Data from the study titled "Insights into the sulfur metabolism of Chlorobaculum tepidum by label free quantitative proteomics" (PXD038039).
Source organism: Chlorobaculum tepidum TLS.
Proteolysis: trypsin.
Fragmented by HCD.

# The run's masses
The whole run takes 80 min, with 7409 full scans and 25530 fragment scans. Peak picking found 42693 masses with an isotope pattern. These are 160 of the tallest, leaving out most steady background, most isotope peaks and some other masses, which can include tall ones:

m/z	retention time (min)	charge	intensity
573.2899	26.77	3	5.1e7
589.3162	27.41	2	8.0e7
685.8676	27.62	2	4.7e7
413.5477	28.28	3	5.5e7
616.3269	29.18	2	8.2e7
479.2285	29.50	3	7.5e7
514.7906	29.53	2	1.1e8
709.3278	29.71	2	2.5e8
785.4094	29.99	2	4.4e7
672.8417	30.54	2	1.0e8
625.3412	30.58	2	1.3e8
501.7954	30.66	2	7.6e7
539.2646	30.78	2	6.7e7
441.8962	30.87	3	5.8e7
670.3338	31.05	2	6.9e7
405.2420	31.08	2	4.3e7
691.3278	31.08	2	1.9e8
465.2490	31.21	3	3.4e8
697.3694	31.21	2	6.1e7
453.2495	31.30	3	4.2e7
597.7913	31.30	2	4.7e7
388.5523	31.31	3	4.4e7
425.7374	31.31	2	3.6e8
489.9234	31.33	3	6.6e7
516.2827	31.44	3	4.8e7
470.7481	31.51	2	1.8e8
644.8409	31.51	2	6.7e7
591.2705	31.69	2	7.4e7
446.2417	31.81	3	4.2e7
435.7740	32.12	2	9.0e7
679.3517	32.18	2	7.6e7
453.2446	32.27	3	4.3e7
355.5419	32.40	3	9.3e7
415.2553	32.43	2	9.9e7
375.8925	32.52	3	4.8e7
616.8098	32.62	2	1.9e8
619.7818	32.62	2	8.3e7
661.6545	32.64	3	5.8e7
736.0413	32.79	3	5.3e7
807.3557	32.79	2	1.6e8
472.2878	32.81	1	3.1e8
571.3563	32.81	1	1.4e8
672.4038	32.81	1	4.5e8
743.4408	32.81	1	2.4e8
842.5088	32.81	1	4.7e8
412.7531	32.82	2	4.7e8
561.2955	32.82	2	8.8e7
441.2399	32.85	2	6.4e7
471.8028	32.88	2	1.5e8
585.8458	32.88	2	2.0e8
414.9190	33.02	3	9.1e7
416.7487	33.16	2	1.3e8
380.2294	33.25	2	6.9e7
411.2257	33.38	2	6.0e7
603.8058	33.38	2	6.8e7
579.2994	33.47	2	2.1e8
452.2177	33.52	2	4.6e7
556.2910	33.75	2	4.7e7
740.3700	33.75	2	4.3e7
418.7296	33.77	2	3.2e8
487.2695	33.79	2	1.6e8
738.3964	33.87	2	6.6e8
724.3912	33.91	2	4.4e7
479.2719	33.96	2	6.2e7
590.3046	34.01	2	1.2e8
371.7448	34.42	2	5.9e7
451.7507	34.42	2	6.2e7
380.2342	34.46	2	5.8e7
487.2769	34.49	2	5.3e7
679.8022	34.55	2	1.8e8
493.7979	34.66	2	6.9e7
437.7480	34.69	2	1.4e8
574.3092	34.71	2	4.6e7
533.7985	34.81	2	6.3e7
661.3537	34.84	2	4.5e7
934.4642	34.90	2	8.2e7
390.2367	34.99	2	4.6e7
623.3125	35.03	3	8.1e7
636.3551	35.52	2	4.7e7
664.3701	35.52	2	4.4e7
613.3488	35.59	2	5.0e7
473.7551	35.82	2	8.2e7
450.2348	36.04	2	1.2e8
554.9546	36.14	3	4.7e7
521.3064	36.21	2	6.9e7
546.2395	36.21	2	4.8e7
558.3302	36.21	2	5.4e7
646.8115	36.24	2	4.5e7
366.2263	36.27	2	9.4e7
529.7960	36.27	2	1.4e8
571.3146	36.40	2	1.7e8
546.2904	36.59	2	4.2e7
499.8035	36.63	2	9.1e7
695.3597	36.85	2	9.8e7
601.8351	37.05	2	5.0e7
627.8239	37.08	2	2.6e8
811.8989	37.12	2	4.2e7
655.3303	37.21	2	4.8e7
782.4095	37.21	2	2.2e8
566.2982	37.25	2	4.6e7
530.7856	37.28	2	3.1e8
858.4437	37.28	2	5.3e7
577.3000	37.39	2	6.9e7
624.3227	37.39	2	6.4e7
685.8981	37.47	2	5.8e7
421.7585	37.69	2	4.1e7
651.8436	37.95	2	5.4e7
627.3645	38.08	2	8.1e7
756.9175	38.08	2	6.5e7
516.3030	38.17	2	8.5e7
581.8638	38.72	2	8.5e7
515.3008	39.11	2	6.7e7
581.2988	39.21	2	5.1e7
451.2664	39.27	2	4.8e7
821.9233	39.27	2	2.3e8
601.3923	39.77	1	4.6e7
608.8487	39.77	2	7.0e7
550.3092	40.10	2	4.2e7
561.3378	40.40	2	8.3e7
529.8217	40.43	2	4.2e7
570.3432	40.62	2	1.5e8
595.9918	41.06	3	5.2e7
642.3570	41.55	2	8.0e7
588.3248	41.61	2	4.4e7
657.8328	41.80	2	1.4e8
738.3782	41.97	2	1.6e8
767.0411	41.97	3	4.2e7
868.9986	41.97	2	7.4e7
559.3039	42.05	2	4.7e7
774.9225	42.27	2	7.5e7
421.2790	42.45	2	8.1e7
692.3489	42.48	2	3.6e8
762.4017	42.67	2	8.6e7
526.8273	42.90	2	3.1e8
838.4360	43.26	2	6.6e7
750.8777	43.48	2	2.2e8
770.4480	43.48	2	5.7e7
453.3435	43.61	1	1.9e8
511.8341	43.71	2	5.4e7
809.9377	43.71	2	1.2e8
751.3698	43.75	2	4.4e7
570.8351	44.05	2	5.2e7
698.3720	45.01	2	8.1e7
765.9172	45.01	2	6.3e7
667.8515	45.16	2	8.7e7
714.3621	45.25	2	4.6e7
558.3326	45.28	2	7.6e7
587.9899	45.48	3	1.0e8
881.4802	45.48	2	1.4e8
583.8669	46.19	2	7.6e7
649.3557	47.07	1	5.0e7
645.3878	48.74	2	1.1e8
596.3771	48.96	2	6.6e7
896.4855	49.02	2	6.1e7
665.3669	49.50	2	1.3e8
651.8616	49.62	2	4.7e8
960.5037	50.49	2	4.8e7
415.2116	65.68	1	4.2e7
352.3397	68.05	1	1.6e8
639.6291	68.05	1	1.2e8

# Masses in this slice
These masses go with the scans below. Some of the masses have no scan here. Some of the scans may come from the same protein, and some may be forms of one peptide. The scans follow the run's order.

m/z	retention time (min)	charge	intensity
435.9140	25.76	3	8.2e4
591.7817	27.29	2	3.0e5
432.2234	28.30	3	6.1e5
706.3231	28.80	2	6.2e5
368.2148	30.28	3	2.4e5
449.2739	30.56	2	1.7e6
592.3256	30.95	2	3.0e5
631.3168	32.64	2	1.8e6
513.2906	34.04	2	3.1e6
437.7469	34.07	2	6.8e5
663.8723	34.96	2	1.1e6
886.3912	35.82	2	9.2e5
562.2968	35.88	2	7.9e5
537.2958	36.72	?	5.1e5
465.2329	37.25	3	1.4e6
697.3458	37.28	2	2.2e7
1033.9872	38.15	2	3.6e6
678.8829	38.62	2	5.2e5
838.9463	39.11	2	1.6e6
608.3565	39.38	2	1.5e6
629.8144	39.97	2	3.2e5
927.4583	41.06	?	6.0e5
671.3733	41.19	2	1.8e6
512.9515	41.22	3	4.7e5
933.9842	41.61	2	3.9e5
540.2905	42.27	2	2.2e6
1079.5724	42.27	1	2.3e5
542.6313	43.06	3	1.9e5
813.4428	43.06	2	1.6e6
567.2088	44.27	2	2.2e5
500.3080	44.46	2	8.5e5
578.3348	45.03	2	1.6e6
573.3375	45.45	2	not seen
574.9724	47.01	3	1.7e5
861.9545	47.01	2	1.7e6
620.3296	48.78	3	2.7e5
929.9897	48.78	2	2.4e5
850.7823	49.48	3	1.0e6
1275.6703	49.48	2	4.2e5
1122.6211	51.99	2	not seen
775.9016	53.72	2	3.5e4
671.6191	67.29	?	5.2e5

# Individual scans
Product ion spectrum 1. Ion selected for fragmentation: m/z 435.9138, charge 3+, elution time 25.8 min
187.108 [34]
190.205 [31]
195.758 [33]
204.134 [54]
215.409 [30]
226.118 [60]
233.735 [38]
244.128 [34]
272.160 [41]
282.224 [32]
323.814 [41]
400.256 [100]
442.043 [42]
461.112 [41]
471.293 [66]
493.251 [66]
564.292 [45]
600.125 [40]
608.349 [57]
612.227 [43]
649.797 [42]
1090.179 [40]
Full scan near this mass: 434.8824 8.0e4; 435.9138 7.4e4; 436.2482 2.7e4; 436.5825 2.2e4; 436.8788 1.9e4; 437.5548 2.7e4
ID: VDKAGNIHAPVGK
Confidence in the match: fairly high
Competing matches: none in contention
Source protein: Large ribosomal subunit protein uL1 (rplA, Q8KG18)
Assignments: 204.134 (y2) | 400.256 (y4) | 471.293 (y5) | 608.349 (y6) | 187.108 (a2)

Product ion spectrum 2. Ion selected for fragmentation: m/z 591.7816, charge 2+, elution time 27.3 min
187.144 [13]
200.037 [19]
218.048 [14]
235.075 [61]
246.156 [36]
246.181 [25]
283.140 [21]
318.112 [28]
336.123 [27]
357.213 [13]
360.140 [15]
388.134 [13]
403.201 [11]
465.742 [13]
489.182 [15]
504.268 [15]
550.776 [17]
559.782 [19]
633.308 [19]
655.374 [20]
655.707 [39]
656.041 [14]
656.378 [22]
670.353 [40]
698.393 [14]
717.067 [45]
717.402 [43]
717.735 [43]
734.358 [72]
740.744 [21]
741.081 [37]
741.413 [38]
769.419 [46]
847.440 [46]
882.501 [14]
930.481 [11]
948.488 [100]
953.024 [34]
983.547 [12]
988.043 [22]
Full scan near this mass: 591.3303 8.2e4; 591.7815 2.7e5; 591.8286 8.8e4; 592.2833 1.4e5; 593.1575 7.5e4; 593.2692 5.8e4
ID: SM(ox)TITEEEVK
Confidence in the match: high
Competing matches: none in contention
Source protein: Transcriptional regulator, ArsR family (CT0646, Q8KEP0)
Assignments: 246.181 (y2) | 504.268 (y4) | 633.308 (y5) | 734.358 (y6) | 847.440 (y7) | 948.488 (y8) | 235.075 (b2) | 336.123 (b3) | 357.213 (y3-H2O) | 930.481 (y8-H2O) | 465.742 (y8-H2O^2) | 318.112 (b3-H2O) | 559.782 (prec-CH4SO^2) | 360.140 (int TEE) | 388.134 (int EEE) | 489.182 (int TEEE)

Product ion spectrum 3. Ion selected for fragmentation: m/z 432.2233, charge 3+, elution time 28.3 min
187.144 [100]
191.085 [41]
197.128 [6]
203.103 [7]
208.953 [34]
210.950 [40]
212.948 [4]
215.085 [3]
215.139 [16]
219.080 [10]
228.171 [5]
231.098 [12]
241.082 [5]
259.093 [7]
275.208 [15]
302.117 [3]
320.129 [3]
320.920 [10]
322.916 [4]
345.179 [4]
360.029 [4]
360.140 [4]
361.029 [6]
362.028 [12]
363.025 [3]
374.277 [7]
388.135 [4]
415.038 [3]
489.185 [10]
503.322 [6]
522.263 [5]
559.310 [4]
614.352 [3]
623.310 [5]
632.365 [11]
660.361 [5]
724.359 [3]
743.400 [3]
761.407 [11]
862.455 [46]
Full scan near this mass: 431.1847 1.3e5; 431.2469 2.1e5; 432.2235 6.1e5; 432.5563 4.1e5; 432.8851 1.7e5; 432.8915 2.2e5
ID: SMTITEEEVKK
Confidence in the match: high
Competing matches: none in contention
Source protein: Transcriptional regulator, ArsR family (CT0646, Q8KEP0)
Assignments: 275.208 (y2) | 374.277 (y3) | 503.322 (y4) | 632.365 (y5) | 761.407 (y6) | 862.455 (y7) | 219.080 (b2) | 320.129 (b3) | 614.352 (y5-H2O) | 743.400 (y6-H2O) | 302.117 (b3-H2O) | 191.085 (a2) | 360.140 (int TEE) | 388.135 (int EEE) | 489.185 (int TEEE)

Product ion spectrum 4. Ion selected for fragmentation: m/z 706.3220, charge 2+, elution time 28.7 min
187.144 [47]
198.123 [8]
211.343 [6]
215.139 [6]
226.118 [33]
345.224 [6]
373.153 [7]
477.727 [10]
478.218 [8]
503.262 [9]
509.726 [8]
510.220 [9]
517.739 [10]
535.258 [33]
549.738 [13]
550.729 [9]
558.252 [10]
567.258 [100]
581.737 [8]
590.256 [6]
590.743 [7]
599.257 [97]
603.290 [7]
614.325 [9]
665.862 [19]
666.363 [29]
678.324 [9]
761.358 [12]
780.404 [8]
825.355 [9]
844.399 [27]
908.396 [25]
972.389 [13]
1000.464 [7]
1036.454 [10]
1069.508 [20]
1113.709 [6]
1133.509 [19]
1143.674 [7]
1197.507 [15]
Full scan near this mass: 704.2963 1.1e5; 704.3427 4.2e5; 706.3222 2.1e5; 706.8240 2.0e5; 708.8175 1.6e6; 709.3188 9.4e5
ID: TLPQM(diox)MGM(ox)EGLR
Confidence in the match: medium
Competing matches: TLPQMM(diox)GM(ox)EGLR [very low]
Localization is not certain.
Source protein: CRISPR-associated endonuclease Cas1 2 (cas1-2, Q8KB21)
Assignments, assuming the first: 345.224 (y3) | 678.324 (y6) | 972.389 (y8) | 550.729 (y9^2) | 1197.507 (y10) | 599.257 (y10^2) | 215.139 (b2) | 614.325 (y6-CH4SO) | 908.396 (y8-CH4SO) | 1036.454 (y9-CH4SO) | 1133.509 (y10-CH4SO) | 567.258 (y10-CH4SO^2) | 590.256 (y10-H2O^2) | 590.743 (y10-NH3^2) | 187.144 (a2)

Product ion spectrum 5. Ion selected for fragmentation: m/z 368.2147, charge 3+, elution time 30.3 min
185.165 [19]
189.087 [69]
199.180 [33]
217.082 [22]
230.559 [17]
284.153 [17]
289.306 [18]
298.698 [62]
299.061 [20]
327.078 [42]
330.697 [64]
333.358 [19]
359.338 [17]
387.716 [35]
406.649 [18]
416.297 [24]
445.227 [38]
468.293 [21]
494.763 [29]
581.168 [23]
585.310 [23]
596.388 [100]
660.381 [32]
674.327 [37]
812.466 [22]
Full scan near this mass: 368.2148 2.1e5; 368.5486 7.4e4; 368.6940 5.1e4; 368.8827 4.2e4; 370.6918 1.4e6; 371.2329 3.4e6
ID: no reliable match

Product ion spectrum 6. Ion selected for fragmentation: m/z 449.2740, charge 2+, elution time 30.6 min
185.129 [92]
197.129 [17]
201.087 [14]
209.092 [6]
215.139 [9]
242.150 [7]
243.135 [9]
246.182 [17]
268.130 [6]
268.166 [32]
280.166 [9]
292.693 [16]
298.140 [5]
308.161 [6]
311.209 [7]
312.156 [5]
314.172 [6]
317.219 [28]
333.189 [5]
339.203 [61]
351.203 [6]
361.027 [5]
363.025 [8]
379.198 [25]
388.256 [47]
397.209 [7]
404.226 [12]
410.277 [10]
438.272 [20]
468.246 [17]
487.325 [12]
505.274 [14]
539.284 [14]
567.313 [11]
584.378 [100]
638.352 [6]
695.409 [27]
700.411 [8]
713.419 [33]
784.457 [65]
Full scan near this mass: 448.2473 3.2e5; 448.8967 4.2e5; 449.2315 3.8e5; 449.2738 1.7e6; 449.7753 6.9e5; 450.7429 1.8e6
ID: IAEPVAAVK
Confidence in the match: high
Competing matches: none in contention
Source protein: TonB C-terminal domain-containing protein (CT0635, Q8KEQ1)
Assignments: 246.182 (y2) | 317.219 (y3) | 388.256 (y4) | 487.325 (y5) | 584.378 (y6) | 292.693 (y6^2) | 713.419 (y7) | 784.457 (y8) | 185.129 (b2) | 314.172 (b3) | 695.409 (y7-H2O) | 197.129 (int PV) | 201.087 (int AE) | 242.150 (int VAA) | 268.166 (int PVA) | 298.140 (int AEP) | 339.203 (int PVAA) | 397.209 (int AEPV) | 438.272 (int PVAAV)

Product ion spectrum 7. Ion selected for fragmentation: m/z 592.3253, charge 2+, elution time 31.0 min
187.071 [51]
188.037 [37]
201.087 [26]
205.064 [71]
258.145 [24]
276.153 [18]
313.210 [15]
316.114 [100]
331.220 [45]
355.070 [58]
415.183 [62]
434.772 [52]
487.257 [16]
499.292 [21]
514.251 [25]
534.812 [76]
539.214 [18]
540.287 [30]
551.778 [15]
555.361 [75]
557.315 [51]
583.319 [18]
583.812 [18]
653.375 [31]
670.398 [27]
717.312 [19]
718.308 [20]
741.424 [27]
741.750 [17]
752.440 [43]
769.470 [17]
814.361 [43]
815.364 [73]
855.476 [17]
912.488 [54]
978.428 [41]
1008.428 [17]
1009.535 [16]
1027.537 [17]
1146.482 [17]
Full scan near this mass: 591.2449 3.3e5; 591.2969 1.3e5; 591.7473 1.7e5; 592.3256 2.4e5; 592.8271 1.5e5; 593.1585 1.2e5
ID: DAEVVLPERR
Confidence in the match: high
Competing matches: none in contention
Source protein: Transcriptional regulator, ArsR family (CT1654, Q8KBX8)
Assignments: 331.220 (y2) | 557.315 (y4) | 670.398 (y5) | 769.470 (y6) | 434.772 (y7^2) | 499.292 (y8^2) | 534.812 (y9^2) | 187.071 (b2) | 316.114 (b3) | 415.183 (b4) | 514.251 (b5) | 1009.535 (b9) | 313.210 (y2-H2O) | 540.287 (y4-NH3) | 653.375 (y5-NH3) | 752.440 (y6-NH3) | 583.319 (prec-H2O^2) | 583.812 (prec-NH3^2) | 201.087 (int AE)

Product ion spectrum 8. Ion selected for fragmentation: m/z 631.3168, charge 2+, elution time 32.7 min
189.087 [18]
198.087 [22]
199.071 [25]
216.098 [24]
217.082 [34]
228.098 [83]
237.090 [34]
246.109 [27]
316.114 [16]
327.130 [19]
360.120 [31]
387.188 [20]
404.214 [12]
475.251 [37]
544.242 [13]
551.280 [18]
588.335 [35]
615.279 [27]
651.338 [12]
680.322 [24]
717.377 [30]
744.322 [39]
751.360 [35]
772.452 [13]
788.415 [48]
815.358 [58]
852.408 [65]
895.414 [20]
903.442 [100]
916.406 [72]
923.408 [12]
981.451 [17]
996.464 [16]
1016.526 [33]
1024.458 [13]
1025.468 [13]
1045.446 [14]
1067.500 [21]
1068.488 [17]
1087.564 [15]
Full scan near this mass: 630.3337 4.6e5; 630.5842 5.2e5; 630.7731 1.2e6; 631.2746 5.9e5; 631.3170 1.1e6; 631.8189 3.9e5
ID: SSALDAELAQEK
Confidence in the match: high
Competing matches: none in contention
Source protein: Ferrous iron transport protein B (feoB-2, Q8KGB2)
Assignments: 404.214 (y3) | 475.251 (y4) | 588.335 (y5) | 717.377 (y6) | 788.415 (y7) | 903.442 (y8) | 1016.526 (y9) | 1087.564 (y10) | 246.109 (b3) | 387.188 (y3-NH3) | 228.098 (b3-H2O) | 316.114 (int DAE)

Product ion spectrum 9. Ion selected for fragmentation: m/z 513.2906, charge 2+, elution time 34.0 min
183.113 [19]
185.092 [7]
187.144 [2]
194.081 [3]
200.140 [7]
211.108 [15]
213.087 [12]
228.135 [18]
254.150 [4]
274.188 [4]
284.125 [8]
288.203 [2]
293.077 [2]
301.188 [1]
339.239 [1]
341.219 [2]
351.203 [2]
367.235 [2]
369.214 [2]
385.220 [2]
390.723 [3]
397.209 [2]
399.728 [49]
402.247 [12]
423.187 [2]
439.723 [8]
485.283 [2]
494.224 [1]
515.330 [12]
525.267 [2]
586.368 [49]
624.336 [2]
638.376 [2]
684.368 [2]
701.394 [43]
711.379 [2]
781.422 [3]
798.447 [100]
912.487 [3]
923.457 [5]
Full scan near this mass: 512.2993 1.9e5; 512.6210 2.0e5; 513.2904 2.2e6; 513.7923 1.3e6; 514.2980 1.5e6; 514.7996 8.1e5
ID: LNPDALQVR
Confidence in the match: high
Competing matches: none in contention
Source protein: UvrABC system protein A (uvrA2, Q8KF05)
Assignments: 274.188 (y2) | 402.247 (y3) | 515.330 (y4) | 586.368 (y5) | 701.394 (y6) | 351.203 (y6^2) | 798.447 (y7) | 399.728 (y7^2) | 912.487 (y8) | 228.135 (b2) | 624.336 (b6) | 385.220 (y3-NH3) | 684.368 (y6-NH3) | 781.422 (y7-NH3) | 390.723 (y7-H2O^2) | 211.108 (b2-NH3) | 423.187 (b4-NH3) | 494.224 (b5-NH3) | 200.140 (a2) | 185.092 (int PD-CO) | 213.087 (int PD) | 284.125 (int PDA) | 341.219 (int LQV) | 397.209 (int PDAL) | 525.267 (int PDALQ)

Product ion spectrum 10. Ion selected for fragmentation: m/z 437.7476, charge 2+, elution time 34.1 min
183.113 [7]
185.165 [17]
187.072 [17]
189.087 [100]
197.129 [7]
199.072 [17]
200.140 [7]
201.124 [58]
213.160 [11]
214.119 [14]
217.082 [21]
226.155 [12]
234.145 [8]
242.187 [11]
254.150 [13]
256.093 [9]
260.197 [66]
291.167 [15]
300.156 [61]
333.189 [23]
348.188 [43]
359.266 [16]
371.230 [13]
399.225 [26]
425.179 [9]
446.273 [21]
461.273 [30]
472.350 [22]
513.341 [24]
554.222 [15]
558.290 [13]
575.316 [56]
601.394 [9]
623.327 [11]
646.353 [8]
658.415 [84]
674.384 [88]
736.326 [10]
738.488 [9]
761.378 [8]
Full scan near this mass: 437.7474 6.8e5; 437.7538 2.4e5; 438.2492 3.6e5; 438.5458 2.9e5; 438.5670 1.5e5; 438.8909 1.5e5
ID: DTGELVLK
Confidence in the match: high
Competing matches: none in contention
Source protein: UvrABC system protein A (uvrA2, Q8KF05)
Assignments: 260.197 (y2) | 359.266 (y3) | 472.350 (y4) | 601.394 (y5) | 658.415 (y6) | 217.082 (b2) | 242.187 (y2-H2O) | 371.230 (y7-H2O^2) | 199.072 (b2-H2O) | 256.093 (b3-H2O) | 189.087 (a2) | 300.156 (int GEL) | 399.225 (int GELV)

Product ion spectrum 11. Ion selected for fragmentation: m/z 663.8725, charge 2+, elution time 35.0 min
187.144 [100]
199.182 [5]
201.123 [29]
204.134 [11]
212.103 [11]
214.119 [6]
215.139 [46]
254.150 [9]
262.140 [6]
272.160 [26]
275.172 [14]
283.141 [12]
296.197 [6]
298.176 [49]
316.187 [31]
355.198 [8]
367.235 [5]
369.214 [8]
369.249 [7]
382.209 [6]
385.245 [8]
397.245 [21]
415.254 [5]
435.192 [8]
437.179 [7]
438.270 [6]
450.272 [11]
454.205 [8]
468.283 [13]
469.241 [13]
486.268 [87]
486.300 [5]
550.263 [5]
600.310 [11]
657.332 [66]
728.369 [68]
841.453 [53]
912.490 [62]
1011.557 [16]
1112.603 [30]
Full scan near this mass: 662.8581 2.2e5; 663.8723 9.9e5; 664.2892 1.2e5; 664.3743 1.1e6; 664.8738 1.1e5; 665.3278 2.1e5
ID: TITVALAGNPNAGK
Confidence in the match: high
Competing matches: none in contention
Source protein: Ferrous iron transport protein B (feoB-2, Q8KGB2)
Assignments: 204.134 (y2) | 275.172 (y3) | 486.268 (y5) | 600.310 (y6) | 657.332 (y7) | 728.369 (y8) | 841.453 (y9) | 912.490 (y10) | 1011.557 (y11) | 1112.603 (y12) | 215.139 (b2) | 316.187 (b3) | 415.254 (b4) | 469.241 (y5-NH3) | 298.176 (b3-H2O) | 397.245 (b4-H2O) | 468.283 (b5-H2O) | 187.144 (a2) | 201.123 (int TV) | 212.103 (int NP) | 254.150 (int TVA-H2O) | 272.160 (int TVA) | 283.141 (int PNA) | 385.245 (int ITVA)

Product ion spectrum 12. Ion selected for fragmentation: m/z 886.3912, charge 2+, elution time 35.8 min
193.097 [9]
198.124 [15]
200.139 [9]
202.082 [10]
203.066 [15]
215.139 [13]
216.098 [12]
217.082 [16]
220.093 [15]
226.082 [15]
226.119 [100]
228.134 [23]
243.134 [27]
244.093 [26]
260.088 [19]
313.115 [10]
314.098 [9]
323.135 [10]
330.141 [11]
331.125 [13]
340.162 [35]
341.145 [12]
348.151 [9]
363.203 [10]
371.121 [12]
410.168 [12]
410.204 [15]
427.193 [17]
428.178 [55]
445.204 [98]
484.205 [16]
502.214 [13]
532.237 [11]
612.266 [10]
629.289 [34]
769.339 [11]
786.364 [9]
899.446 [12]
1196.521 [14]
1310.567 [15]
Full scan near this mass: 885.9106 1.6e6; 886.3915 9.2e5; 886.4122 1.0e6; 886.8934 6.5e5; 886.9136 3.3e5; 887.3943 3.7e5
ID: GLGYKFDENGDNLNES
Confidence in the match: fairly high
Competing matches: none in contention
Source protein: DNA-binding response regulator (CT0656, Q8KEN1)
Assignments: 228.134 (b3) | 1196.521 (b11) | 1310.567 (b12) | 769.339 (b14^2) | 217.082 (y2-H2O) | 331.125 (y3-H2O) | 532.237 (b10-H2O^2) | 200.139 (a3)

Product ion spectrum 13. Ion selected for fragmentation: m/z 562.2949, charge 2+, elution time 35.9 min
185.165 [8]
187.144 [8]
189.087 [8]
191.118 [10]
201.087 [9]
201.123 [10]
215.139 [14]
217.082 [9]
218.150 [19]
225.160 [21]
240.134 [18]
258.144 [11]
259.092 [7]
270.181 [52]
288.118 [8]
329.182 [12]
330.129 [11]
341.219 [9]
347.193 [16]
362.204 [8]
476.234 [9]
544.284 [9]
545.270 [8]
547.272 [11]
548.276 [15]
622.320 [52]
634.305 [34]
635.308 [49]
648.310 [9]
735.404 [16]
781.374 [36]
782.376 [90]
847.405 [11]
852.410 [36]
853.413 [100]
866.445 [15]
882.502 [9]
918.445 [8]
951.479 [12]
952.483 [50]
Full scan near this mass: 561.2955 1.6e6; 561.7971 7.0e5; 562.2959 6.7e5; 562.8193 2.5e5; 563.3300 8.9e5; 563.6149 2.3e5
ID: GTVMLPYGTGK
Confidence in the match: fairly high
Competing matches: none in contention
Source protein: Large ribosomal subunit protein uL1 (rplA, Q8KG18)
Assignments: 362.204 (y4) | 622.320 (y6) | 735.404 (y7) | 866.445 (y8) | 258.144 (b3) | 240.134 (b3-H2O)
Probably co-isolated: GIVAFSAEEAK, 2+, precursor 561.30. Ions: 218.150 (y2) | 270.181 (b3) | 341.219 (b4) | 347.193 (y3) | 476.234 (y4) | 547.272 (y5) | 634.305 (y6) | 781.374 (y7) | 852.410 (y8) | 951.479 (y9)

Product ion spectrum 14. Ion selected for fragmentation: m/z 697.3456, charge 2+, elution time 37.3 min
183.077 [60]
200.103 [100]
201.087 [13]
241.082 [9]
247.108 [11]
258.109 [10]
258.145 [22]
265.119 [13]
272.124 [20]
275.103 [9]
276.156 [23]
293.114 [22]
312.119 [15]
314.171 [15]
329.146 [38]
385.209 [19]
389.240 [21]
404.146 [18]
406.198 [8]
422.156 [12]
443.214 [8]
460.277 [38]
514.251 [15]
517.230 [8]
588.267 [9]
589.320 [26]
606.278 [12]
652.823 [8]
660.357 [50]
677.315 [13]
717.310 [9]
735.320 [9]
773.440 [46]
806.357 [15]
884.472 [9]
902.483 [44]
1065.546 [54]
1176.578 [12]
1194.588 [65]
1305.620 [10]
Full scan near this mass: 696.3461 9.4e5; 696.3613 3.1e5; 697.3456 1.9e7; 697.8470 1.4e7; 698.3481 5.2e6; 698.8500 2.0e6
ID: AQEYELAEAIEK
Confidence in the match: high
Competing matches: none in contention
Source protein: Large ribosomal subunit protein uL1 (rplA, Q8KG18)
Assignments: 276.156 (y2) | 389.240 (y3) | 460.277 (y4) | 589.320 (y5) | 660.357 (y6) | 773.440 (y7) | 902.483 (y8) | 1065.546 (y9) | 1194.588 (y10) | 200.103 (b2) | 329.146 (b3) | 258.145 (y2-H2O) | 884.472 (y8-H2O) | 1176.578 (y10-H2O) | 1305.620 (y11-NH3) | 652.823 (y11-H2O^2) | 183.077 (b2-NH3) | 312.119 (b3-NH3) | 717.310 (b6-NH3) | 201.087 (int AE) | 258.109 (int QE) | 265.119 (int EY-CO) | 272.124 (int AEA) | 275.103 (int EY-H2O) | 293.114 (int EY) | 314.171 (int ELA) | 385.209 (int LAEA) | 404.146 (int EYE-H2O) | 406.198 (int YEL) | 422.156 (int EYE) | 443.214 (int ELAE)

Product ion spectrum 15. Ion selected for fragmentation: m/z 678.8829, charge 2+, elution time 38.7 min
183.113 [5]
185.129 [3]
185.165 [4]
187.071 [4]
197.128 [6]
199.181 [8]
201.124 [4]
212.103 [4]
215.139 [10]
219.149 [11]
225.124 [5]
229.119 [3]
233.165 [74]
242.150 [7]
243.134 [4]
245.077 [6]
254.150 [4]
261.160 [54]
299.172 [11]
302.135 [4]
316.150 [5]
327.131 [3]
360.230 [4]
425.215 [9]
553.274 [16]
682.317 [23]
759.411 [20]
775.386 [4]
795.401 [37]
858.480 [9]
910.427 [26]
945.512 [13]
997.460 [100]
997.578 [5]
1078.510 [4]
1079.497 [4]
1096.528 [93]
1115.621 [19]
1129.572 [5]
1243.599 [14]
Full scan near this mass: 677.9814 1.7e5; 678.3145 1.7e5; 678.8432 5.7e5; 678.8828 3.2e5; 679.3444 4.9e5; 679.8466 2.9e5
ID: LQGLSVGSNVLNR
Confidence in the match: fairly high
Competing matches: none in contention
Source protein: tRNA(Ile)-lysidine synthase (tilS, Q8KC15)
Assignments: 759.411 (y7) | 858.480 (y8) | 945.512 (y9) | 1115.621 (y11) | 242.150 (b2) | 299.172 (b3) | 225.124 (b2-NH3)
Probably co-isolated: IFVSDIEQSYR, 2+, precursor 678.84. Ions: 261.160 (b2) | 360.230 (b3) | 425.215 (y3) | 553.274 (y4) | 682.317 (y5) | 795.401 (y6) | 910.427 (y7) | 997.460 (y8) | 1096.528 (y9) | 1243.599 (y10)

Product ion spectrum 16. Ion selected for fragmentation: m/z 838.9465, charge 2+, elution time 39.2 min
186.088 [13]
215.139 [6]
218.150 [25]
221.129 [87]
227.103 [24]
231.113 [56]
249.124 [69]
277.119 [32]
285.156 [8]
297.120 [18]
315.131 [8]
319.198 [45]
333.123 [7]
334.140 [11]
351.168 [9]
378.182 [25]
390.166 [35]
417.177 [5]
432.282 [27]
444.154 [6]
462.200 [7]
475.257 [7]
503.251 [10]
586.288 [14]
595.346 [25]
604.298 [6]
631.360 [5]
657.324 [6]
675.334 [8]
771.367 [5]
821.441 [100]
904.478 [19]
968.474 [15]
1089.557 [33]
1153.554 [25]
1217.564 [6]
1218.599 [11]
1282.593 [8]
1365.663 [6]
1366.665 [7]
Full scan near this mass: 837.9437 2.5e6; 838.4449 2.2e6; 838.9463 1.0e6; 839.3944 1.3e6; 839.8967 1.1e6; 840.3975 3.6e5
ID: not identified
Some peaks fit a peptide that may have been co-isolated: FTFEGQM(ox)PEYLTAK, 2+, precursor 839.40. Ions: 218.150 (y2) | 249.124 (b2) | 319.198 (y3) | 432.282 (y4) | 595.346 (y5) | 821.441 (y7) | 968.474 (y8) | 1153.554 (y10) | 1282.593 (y11)

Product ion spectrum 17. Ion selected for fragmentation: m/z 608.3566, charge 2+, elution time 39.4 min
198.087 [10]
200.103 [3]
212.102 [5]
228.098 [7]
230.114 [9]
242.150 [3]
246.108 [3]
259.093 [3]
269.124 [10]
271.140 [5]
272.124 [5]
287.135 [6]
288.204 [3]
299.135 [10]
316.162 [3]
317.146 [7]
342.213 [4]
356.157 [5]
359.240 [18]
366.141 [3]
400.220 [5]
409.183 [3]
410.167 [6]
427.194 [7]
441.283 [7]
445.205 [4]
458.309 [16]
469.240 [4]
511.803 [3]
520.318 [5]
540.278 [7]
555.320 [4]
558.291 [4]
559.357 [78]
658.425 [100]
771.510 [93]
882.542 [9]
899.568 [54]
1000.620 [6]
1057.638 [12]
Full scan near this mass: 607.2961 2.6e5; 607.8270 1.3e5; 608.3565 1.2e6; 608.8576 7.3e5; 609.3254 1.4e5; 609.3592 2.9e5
ID: ASGTQLVTVALR
Confidence in the match: high
Competing matches: none in contention
Source protein: Thiazole synthase (thiG, Q8KEJ1)
Assignments: 288.204 (y2) | 359.240 (y3) | 458.309 (y4) | 559.357 (y5) | 658.425 (y6) | 771.510 (y7) | 899.568 (y8) | 1000.620 (y9) | 1057.638 (y10) | 317.146 (b4) | 445.205 (b5) | 558.291 (b6) | 342.213 (y3-NH3) | 441.283 (y4-NH3) | 882.542 (y8-NH3) | 520.318 (y10-H2O^2) | 198.087 (b3-H2O) | 299.135 (b4-H2O) | 427.194 (b5-H2O) | 540.278 (b6-H2O) | 212.102 (int TQ-H2O) | 228.098 (int SGT-H2O) | 230.114 (int TQ) | 242.150 (int QL) | 246.108 (int SGT) | 269.124 (int GTQ-H2O) | 287.135 (int GTQ) | 400.220 (int GTQL)

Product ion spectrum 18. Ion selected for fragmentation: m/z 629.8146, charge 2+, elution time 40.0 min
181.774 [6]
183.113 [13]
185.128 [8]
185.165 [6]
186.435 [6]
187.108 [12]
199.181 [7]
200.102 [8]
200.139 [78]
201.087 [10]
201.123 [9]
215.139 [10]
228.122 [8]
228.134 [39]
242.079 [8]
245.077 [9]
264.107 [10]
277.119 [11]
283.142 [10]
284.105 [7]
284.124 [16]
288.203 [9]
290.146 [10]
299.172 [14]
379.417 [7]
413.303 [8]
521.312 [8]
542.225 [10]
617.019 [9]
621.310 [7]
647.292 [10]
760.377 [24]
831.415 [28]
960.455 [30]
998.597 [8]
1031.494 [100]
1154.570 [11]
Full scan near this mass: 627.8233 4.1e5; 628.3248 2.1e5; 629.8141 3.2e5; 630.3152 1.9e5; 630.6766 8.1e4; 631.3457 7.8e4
ID: unidentified

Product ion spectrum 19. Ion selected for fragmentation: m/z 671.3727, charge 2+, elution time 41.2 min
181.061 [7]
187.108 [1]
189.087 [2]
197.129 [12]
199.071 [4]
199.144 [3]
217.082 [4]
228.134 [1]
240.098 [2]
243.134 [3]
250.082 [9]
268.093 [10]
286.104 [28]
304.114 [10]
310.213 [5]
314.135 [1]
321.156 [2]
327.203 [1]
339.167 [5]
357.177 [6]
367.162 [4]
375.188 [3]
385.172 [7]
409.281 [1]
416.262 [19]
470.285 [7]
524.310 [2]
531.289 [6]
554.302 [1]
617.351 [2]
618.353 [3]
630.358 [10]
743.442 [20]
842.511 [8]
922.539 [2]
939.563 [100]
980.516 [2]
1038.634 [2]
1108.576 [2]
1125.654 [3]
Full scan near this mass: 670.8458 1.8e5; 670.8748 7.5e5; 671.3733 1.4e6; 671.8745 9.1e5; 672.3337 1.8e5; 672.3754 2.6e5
ID: ESSVPVIVDAGLR
Confidence in the match: high
Competing matches: none in contention
Source protein: Thiazole synthase (thiG, Q8KEJ1)
Assignments: 416.262 (y4) | 531.289 (y5) | 630.358 (y6) | 743.442 (y7) | 842.511 (y8) | 939.563 (y9) | 470.285 (y9^2) | 1038.634 (y10) | 1125.654 (y11) | 217.082 (b2) | 304.114 (b3) | 922.539 (y9-NH3) | 199.071 (b2-H2O) | 286.104 (b3-H2O) | 385.172 (b4-H2O) | 189.087 (a2) | 187.108 (int SV) | 197.129 (int VP) | 310.213 (int PVI) | 357.177 (int DAGL) | 409.281 (int VPVI) | 524.310 (int PVIVD)

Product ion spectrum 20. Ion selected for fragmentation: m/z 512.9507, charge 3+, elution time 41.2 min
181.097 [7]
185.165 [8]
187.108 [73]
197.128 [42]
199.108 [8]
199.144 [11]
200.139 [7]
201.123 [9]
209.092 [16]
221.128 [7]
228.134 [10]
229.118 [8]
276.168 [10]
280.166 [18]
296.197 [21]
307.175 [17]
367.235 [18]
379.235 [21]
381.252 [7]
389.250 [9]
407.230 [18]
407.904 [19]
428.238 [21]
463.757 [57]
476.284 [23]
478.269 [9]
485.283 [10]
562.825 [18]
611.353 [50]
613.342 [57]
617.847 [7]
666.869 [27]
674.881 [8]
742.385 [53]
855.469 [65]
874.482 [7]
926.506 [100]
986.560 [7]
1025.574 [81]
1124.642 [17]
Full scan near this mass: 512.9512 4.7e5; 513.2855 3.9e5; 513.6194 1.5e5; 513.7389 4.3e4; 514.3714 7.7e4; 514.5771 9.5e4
ID: SVEPVVALEHSITR
Confidence in the match: high
Competing matches: none in contention
Source protein: CRISPR-associated protein, TM1801 family (CT1132, Q8KDC2)
Assignments: 276.168 (y2) | 389.250 (y3) | 476.284 (y4) | 613.342 (y5) | 307.175 (y5^2) | 742.385 (y6) | 855.469 (y7) | 428.238 (y7^2) | 926.506 (y8) | 463.757 (y8^2) | 1025.574 (y9) | 1124.642 (y10) | 562.825 (y10^2) | 611.353 (y11^2) | 407.904 (y11^3) | 187.108 (b2) | 666.869 (y12-H2O^2) | 197.128 (int PV) | 199.144 (int VV) | 201.123 (int SI) | 229.118 (int VE) | 296.197 (int PVV) | 367.235 (int PVVA)

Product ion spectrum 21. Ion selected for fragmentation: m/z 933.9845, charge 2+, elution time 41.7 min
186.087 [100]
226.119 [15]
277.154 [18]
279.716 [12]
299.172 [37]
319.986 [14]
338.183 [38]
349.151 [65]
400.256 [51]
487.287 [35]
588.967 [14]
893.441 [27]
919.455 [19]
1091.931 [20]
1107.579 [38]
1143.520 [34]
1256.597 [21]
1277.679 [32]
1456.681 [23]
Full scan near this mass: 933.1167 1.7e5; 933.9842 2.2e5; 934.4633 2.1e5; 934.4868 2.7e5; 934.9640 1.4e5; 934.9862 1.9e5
ID: GQYLQGITISSTMSPGVK
Confidence in the match: fairly high
Competing matches: none in contention
Source protein: Large ribosomal subunit protein uL1 (rplA, Q8KG18)
Assignments: 400.256 (y4) | 487.287 (y5) | 893.441 (y9) | 1107.579 (y11) | 1277.679 (y13) | 186.087 (b2) | 349.151 (b3) | 277.154 (int YL) | 299.172 (int LQG)

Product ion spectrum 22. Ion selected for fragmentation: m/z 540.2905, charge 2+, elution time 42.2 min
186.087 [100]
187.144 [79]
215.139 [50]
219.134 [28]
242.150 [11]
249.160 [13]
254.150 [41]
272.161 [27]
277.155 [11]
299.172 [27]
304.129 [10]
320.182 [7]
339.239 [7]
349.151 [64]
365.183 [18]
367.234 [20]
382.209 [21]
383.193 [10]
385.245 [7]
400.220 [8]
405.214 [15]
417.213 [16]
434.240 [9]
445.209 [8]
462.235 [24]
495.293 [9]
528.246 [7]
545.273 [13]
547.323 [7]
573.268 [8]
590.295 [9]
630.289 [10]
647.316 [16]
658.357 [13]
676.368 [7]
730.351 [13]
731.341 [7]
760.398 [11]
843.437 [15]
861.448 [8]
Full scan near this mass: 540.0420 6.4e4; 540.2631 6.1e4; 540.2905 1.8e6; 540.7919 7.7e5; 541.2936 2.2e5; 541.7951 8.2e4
Against scan 21, the neutral mass is about 787.39 Da lighter. Shared peaks include that scan's b2 and b3. Shifted by that mass: scan 21's y11 to 320.182 (y3 here).
ID: GQYLQGITIS
Confidence in the match: high
Competing matches: none in contention
Source protein: Large ribosomal subunit protein uL1 (rplA, Q8KG18)
Assignments: 219.134 (y2) | 320.182 (y3) | 186.087 (b2) | 349.151 (b3) | 462.235 (b4) | 590.295 (b5) | 647.316 (b6) | 760.398 (b7) | 861.448 (b8) | 445.209 (b4-NH3) | 573.268 (b5-NH3) | 630.289 (b6-NH3) | 843.437 (b8-H2O) | 434.240 (a4) | 254.150 (int GIT-H2O) | 272.161 (int GIT) | 299.172 (int LQG) | 385.245 (int GITI) | 400.220 (int QGIT) | 405.214 (int QYL)

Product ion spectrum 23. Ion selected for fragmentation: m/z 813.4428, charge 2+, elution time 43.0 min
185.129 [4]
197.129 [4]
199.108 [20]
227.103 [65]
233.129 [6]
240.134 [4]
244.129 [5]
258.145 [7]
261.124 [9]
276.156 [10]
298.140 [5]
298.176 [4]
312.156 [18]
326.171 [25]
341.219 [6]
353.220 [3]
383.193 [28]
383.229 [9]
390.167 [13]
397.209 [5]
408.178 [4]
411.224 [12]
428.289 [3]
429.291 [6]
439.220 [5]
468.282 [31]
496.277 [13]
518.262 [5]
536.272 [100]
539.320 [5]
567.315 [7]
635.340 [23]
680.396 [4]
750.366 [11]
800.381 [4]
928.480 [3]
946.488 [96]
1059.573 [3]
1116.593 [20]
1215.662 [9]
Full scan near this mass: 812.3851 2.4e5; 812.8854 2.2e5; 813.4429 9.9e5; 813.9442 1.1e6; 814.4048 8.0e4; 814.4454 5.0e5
ID: IAPEVGIPVDVPYEK
Confidence in the match: high
Competing matches: none in contention
Source protein: UvrABC system protein A (uvrA2, Q8KF05)
Assignments: 276.156 (y2) | 439.220 (y3) | 536.272 (y4) | 635.340 (y5) | 750.366 (y6) | 946.488 (y8) | 1059.573 (y9) | 1116.593 (y10) | 1215.662 (y11) | 185.129 (b2) | 411.224 (b4) | 567.315 (b6) | 680.396 (b7) | 258.145 (y2-H2O) | 518.262 (y4-H2O) | 928.480 (y8-H2O) | 383.229 (a4) | 539.320 (a6) | 197.129 (int PV) | 199.108 (int PE-CO) | 227.103 (int PE) | 233.129 (int PY-CO) | 261.124 (int PY) | 298.140 (int APE) | 312.156 (int PVD) | 326.171 (int PEV) | 383.193 (int PEVG) | 390.167 (int PYE) | 397.209 (int APEV) | 496.277 (int PEVGI)

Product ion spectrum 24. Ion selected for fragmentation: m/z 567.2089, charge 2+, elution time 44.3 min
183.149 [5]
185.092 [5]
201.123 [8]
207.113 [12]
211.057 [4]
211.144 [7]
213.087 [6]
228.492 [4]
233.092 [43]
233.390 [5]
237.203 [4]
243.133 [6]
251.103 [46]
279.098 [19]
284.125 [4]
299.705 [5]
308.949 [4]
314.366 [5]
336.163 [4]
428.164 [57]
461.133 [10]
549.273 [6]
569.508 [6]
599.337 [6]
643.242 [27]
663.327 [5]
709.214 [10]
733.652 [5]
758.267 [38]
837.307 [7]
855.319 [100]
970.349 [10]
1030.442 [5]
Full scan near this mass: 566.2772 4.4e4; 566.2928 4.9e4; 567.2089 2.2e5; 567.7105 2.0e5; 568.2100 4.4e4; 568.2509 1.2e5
ID: unknown

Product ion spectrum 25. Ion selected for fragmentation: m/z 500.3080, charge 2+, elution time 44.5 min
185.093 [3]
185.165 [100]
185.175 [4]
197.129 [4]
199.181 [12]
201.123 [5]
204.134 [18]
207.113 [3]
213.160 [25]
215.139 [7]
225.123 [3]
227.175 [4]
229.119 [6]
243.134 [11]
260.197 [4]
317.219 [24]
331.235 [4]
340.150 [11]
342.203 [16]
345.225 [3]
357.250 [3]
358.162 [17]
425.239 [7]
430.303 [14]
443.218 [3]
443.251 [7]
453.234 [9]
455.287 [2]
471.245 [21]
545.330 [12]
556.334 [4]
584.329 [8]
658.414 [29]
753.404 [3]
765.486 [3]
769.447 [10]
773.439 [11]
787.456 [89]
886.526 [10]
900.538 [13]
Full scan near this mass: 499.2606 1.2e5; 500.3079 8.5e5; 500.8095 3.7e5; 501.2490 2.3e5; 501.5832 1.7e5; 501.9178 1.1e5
ID: VIEIDLLGK
Confidence in the match: high
Competing matches: none in contention
Source protein: CRISPR-associated endonuclease Cas1 2 (cas1-2, Q8KB21)
Assignments: 204.134 (y2) | 317.219 (y3) | 430.303 (y4) | 545.330 (y5) | 658.414 (y6) | 787.456 (y7) | 900.538 (y8) | 213.160 (b2) | 342.203 (b3) | 455.287 (b4) | 769.447 (y7-H2O) | 185.165 (a2) | 199.181 (int LL-CO) | 201.123 (int ID-CO) | 215.139 (int IE-CO) | 225.123 (int IE-H2O) | 227.175 (int LL) | 229.119 (int ID) | 243.134 (int IE) | 340.150 (int EID-H2O) | 358.162 (int EID) | 471.245 (int IEID)

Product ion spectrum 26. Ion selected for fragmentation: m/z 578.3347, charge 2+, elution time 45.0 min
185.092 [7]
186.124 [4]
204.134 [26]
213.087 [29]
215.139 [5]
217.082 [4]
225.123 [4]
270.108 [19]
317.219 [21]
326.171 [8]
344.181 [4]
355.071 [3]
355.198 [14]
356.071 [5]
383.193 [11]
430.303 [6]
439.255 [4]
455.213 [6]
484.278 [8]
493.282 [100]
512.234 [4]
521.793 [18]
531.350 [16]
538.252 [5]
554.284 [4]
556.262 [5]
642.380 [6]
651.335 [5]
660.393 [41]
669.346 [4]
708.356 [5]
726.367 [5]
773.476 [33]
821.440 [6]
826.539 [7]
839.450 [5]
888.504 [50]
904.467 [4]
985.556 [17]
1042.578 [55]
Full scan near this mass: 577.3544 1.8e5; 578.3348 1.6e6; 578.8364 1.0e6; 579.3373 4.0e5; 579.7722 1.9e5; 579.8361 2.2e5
ID: IGPDIETILGK
Confidence in the match: high
Competing matches: none in contention
Source protein: CRISPR-associated endonuclease Cas1 2 (cas1-2, Q8KB21)
Assignments: 204.134 (y2) | 317.219 (y3) | 430.303 (y4) | 531.350 (y5) | 660.393 (y6) | 773.476 (y7) | 888.504 (y8) | 985.556 (y9) | 493.282 (y9^2) | 1042.578 (y10) | 521.793 (y10^2) | 383.193 (b4) | 726.367 (b7) | 839.450 (b8) | 186.124 (y2-H2O) | 642.380 (y6-H2O) | 484.278 (y9-H2O^2) | 708.356 (b7-H2O) | 821.440 (b8-H2O) | 355.198 (a4) | 185.092 (int PD-CO) | 213.087 (int PD) | 215.139 (int TI) | 270.108 (int GPD) | 326.171 (int PDI) | 344.181 (int IET) | 455.213 (int PDIE) | 556.262 (int PDIET) | 669.346 (int PDIETI)

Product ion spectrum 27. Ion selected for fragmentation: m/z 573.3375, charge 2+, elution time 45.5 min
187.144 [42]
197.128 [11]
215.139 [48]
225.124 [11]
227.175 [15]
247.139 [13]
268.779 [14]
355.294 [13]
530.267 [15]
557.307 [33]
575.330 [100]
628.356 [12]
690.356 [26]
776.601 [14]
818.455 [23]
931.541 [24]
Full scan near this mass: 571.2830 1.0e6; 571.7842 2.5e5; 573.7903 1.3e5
ID: TLIKDPVGFR
Confidence in the match: fairly high
Competing matches: none in contention
Source protein: Adenine phosphoribosyltransferase (apt, Q8KFM9)
Assignments: 575.330 (y5) | 690.356 (y6) | 818.455 (y7) | 931.541 (y8) | 215.139 (b2) | 197.128 (b2-H2O) | 187.144 (a2) | 227.175 (int LI)

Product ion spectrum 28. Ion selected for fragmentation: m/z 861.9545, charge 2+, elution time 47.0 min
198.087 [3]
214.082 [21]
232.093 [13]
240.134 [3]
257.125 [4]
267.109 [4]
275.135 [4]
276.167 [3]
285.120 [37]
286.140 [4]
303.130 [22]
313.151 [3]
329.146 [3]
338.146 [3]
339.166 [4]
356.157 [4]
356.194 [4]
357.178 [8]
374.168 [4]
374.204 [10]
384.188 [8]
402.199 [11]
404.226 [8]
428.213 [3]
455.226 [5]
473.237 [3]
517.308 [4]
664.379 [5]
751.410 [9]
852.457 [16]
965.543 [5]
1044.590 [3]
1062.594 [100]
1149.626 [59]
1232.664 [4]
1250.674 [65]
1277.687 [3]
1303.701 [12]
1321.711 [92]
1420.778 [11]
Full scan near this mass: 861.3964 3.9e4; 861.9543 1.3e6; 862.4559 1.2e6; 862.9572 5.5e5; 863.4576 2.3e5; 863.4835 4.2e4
ID: SGSAVATSPLTSFLGATR
Confidence in the match: high
Competing matches: none in contention
Source protein: Thiazole synthase (thiG, Q8KEJ1)
Assignments: 276.167 (y2) | 404.226 (y4) | 517.308 (y5) | 664.379 (y6) | 751.410 (y7) | 852.457 (y8) | 965.543 (y9) | 1062.594 (y10) | 1149.626 (y11) | 1250.674 (y12) | 1321.711 (y13) | 1420.778 (y14) | 232.093 (b3) | 303.130 (b4) | 402.199 (b5) | 473.237 (b6) | 1044.590 (y10-H2O) | 1232.664 (y12-H2O) | 1303.701 (y13-H2O) | 214.082 (b3-H2O) | 285.120 (b4-H2O) | 384.188 (b5-H2O) | 455.226 (b6-H2O) | 275.135 (a4) | 374.204 (a5) | 286.140 (int TSP) | 357.178 (int ATSP)

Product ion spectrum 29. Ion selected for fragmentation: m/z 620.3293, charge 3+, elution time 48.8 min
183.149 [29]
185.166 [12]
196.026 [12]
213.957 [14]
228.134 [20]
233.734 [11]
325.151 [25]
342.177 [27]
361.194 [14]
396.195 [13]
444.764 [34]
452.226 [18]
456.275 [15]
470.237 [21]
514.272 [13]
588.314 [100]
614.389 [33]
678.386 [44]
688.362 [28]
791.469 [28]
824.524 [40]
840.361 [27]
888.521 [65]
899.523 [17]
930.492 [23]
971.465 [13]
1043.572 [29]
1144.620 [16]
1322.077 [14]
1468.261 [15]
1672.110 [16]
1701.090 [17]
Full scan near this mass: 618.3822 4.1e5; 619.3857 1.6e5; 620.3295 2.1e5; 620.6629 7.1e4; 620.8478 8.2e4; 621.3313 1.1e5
ID: QNVQWSDLPIVM(ox)LTAK
Confidence in the match: fairly high
Competing matches: none in contention
Source protein: DNA-binding response regulator (CT0656, Q8KEN1)
Assignments: 678.386 (y6) | 791.469 (y7) | 888.521 (y8) | 444.764 (y8^2) | 342.177 (b3) | 470.237 (b4) | 971.465 (b8) | 614.389 (y6-CH4SO) | 824.524 (y8-CH4SO) | 325.151 (b3-NH3) | 452.226 (b4-H2O) | 840.361 (b7-H2O)

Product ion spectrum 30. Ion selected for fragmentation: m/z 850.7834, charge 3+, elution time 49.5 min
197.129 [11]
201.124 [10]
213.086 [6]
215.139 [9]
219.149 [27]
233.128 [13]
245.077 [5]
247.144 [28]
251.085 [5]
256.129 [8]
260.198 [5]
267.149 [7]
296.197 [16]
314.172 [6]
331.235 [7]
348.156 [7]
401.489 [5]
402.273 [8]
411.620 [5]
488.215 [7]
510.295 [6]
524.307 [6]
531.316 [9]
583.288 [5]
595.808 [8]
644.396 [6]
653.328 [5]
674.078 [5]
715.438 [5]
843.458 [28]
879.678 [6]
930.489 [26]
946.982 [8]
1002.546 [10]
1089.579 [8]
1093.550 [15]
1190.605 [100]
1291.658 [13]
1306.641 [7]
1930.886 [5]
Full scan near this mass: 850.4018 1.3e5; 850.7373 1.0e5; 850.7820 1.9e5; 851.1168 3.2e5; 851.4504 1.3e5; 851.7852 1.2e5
ID: ITVVDLPGTYSLTPYSPEEIVTR
Confidence in the match: fairly high
Competing matches: none in contention
Source protein: Ferrous iron transport protein B (feoB-2, Q8KGB2)
Assignments: 843.458 (y7) | 930.489 (y8) | 1093.550 (y9) | 1190.605 (y10) | 595.808 (y10^2) | 1291.658 (y11) | 215.139 (b2) | 197.129 (b2-H2O) | 296.197 (b3-H2O) | 510.295 (b5-H2O) | 201.124 (int TV) | 256.129 (int PGT) | 314.172 (int VVD) | 348.156 (int PYS)

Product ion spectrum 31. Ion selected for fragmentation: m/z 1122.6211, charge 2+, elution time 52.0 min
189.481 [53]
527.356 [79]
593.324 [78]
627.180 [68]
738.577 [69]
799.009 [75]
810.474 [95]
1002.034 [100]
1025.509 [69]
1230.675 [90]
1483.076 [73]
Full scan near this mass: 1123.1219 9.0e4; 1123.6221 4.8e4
ID: ILAAEGFIVM(ox)PYIPADPVLAK
Confidence in the match: low
Competing matches: none in contention
Source protein: Thiazole synthase (thiG, Q8KEJ1), if the peptide is right
Assignments: 527.356 (y5) | 810.474 (y8)

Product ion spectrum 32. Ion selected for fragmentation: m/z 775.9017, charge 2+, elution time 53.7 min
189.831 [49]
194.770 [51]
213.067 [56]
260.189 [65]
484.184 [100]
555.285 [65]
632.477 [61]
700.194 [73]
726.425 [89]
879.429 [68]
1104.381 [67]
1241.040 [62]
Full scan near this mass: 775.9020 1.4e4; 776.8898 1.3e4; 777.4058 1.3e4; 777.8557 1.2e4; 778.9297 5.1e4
ID: (pyro)-QADWIIDLGPGAGVR
Confidence in the match: low
Competing matches: none in contention
Source protein: UvrABC system protein A (uvrA2, Q8KF05), if the peptide is right
Assignments: 726.425 (y8) | 484.184 (b4)

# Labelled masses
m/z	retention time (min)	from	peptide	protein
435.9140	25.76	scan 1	VDKAGNIHAPVGK	rplA
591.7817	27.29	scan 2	SM(ox)TITEEEVK	Transcriptional regulator, ArsR family (Q8KEP0)
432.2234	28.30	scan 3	SMTITEEEVKK	Transcriptional regulator, ArsR family (Q8KEP0)
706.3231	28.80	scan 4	TLPQM(diox)MGM(ox)EGLR (site uncertain)	cas1-2
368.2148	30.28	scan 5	unlabelled	-
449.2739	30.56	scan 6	IAEPVAAVK	TonB C-terminal domain-containing protein (Q8KEQ1)
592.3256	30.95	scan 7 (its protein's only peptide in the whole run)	DAEVVLPERR	Transcriptional regulator, ArsR family (Q8KBX8) (rests on one peptide)
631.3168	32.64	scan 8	SSALDAELAQEK	feoB-2
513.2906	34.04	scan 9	LNPDALQVR	uvrA2
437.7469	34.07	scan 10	DTGELVLK	uvrA2
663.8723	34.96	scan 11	TITVALAGNPNAGK	feoB-2
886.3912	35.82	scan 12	GLGYKFDENGDNLNES	DNA-binding response regulator (Q8KEN1)
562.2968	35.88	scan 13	GTVMLPYGTGK	rplA
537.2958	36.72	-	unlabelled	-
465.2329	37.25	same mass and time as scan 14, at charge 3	AQEYELAEAIEK	rplA
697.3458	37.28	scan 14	AQEYELAEAIEK	rplA
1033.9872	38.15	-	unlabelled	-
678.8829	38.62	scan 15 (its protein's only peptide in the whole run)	LQGLSVGSNVLNR	tilS (rests on one peptide)
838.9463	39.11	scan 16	unlabelled	-
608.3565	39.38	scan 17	ASGTQLVTVALR	thiG
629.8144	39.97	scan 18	unlabelled	-
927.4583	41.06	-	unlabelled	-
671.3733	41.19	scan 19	ESSVPVIVDAGLR	thiG
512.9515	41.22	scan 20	SVEPVVALEHSITR	CRISPR-associated protein, TM1801 family (Q8KDC2)
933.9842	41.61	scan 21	GQYLQGITISSTMSPGVK	rplA
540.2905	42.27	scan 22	GQYLQGITIS	rplA
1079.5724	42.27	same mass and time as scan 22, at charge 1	GQYLQGITIS	rplA
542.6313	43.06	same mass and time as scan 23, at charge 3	IAPEVGIPVDVPYEK	uvrA2
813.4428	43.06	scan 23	IAPEVGIPVDVPYEK	uvrA2
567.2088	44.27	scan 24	unlabelled	-
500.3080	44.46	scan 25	VIEIDLLGK	cas1-2
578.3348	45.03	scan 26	IGPDIETILGK	cas1-2
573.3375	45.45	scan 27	TLIKDPVGFR	apt
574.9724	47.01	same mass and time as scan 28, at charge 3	SGSAVATSPLTSFLGATR	thiG
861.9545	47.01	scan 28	SGSAVATSPLTSFLGATR	thiG
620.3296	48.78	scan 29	QNVQWSDLPIVM(ox)LTAK	DNA-binding response regulator (Q8KEN1)
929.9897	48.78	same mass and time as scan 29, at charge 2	QNVQWSDLPIVM(ox)LTAK	DNA-binding response regulator (Q8KEN1)
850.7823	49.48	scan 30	ITVVDLPGTYSLTPYSPEEIVTR	feoB-2
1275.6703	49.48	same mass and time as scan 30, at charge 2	ITVVDLPGTYSLTPYSPEEIVTR	feoB-2
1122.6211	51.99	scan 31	ILAAEGFIVM(ox)PYIPADPVLAK (uncertain)	thiG, if the peptide is right
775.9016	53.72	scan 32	(pyro)-QADWIIDLGPGAGVR (uncertain)	uvrA2, if the peptide is right
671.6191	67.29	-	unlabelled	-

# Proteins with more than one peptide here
- Scans 1, 13, 14, 21 and 22: 5 peptides of Large ribosomal subunit protein uL1 (rplA, Q8KG18). These scans cover residues 18-29, 61-71, 165-177 and 206-223 of its 231 residues.
- Scans 2 and 3: 2 peptides of Transcriptional regulator, ArsR family (CT0646, Q8KEP0). These scans cover residues 4-14 of its 129 residues.
- Scans 4, 25 and 26: 3 peptides of CRISPR-associated endonuclease Cas1 2 (cas1-2, Q8KB21). These scans cover residues 149-160 and 272-291 of its 296 residues.
- Scans 8, 11 and 30: 3 peptides of Ferrous iron transport protein B (feoB-2, Q8KGB2). These scans cover residues 6-19, 55-77 and 543-554 of its 712 residues.
- Scans 9, 10 and 23: 3 peptides of UvrABC system protein A (uvrA2, Q8KF05). These scans cover residues 118-125, 329-343 and 402-410 of its 927 residues. Scan 32 may belong here too.
- Scans 12 and 29: 2 peptides of DNA-binding response regulator (CT0656, Q8KEN1). These scans cover residues 71-86 and 221-236 of its 236 residues.
- Scans 17, 19 and 28: 3 peptides of Thiazole synthase (thiG, Q8KEJ1). These scans cover residues 34-45, 176-188 and 242-259 of its 259 residues. Scan 31 may belong here too.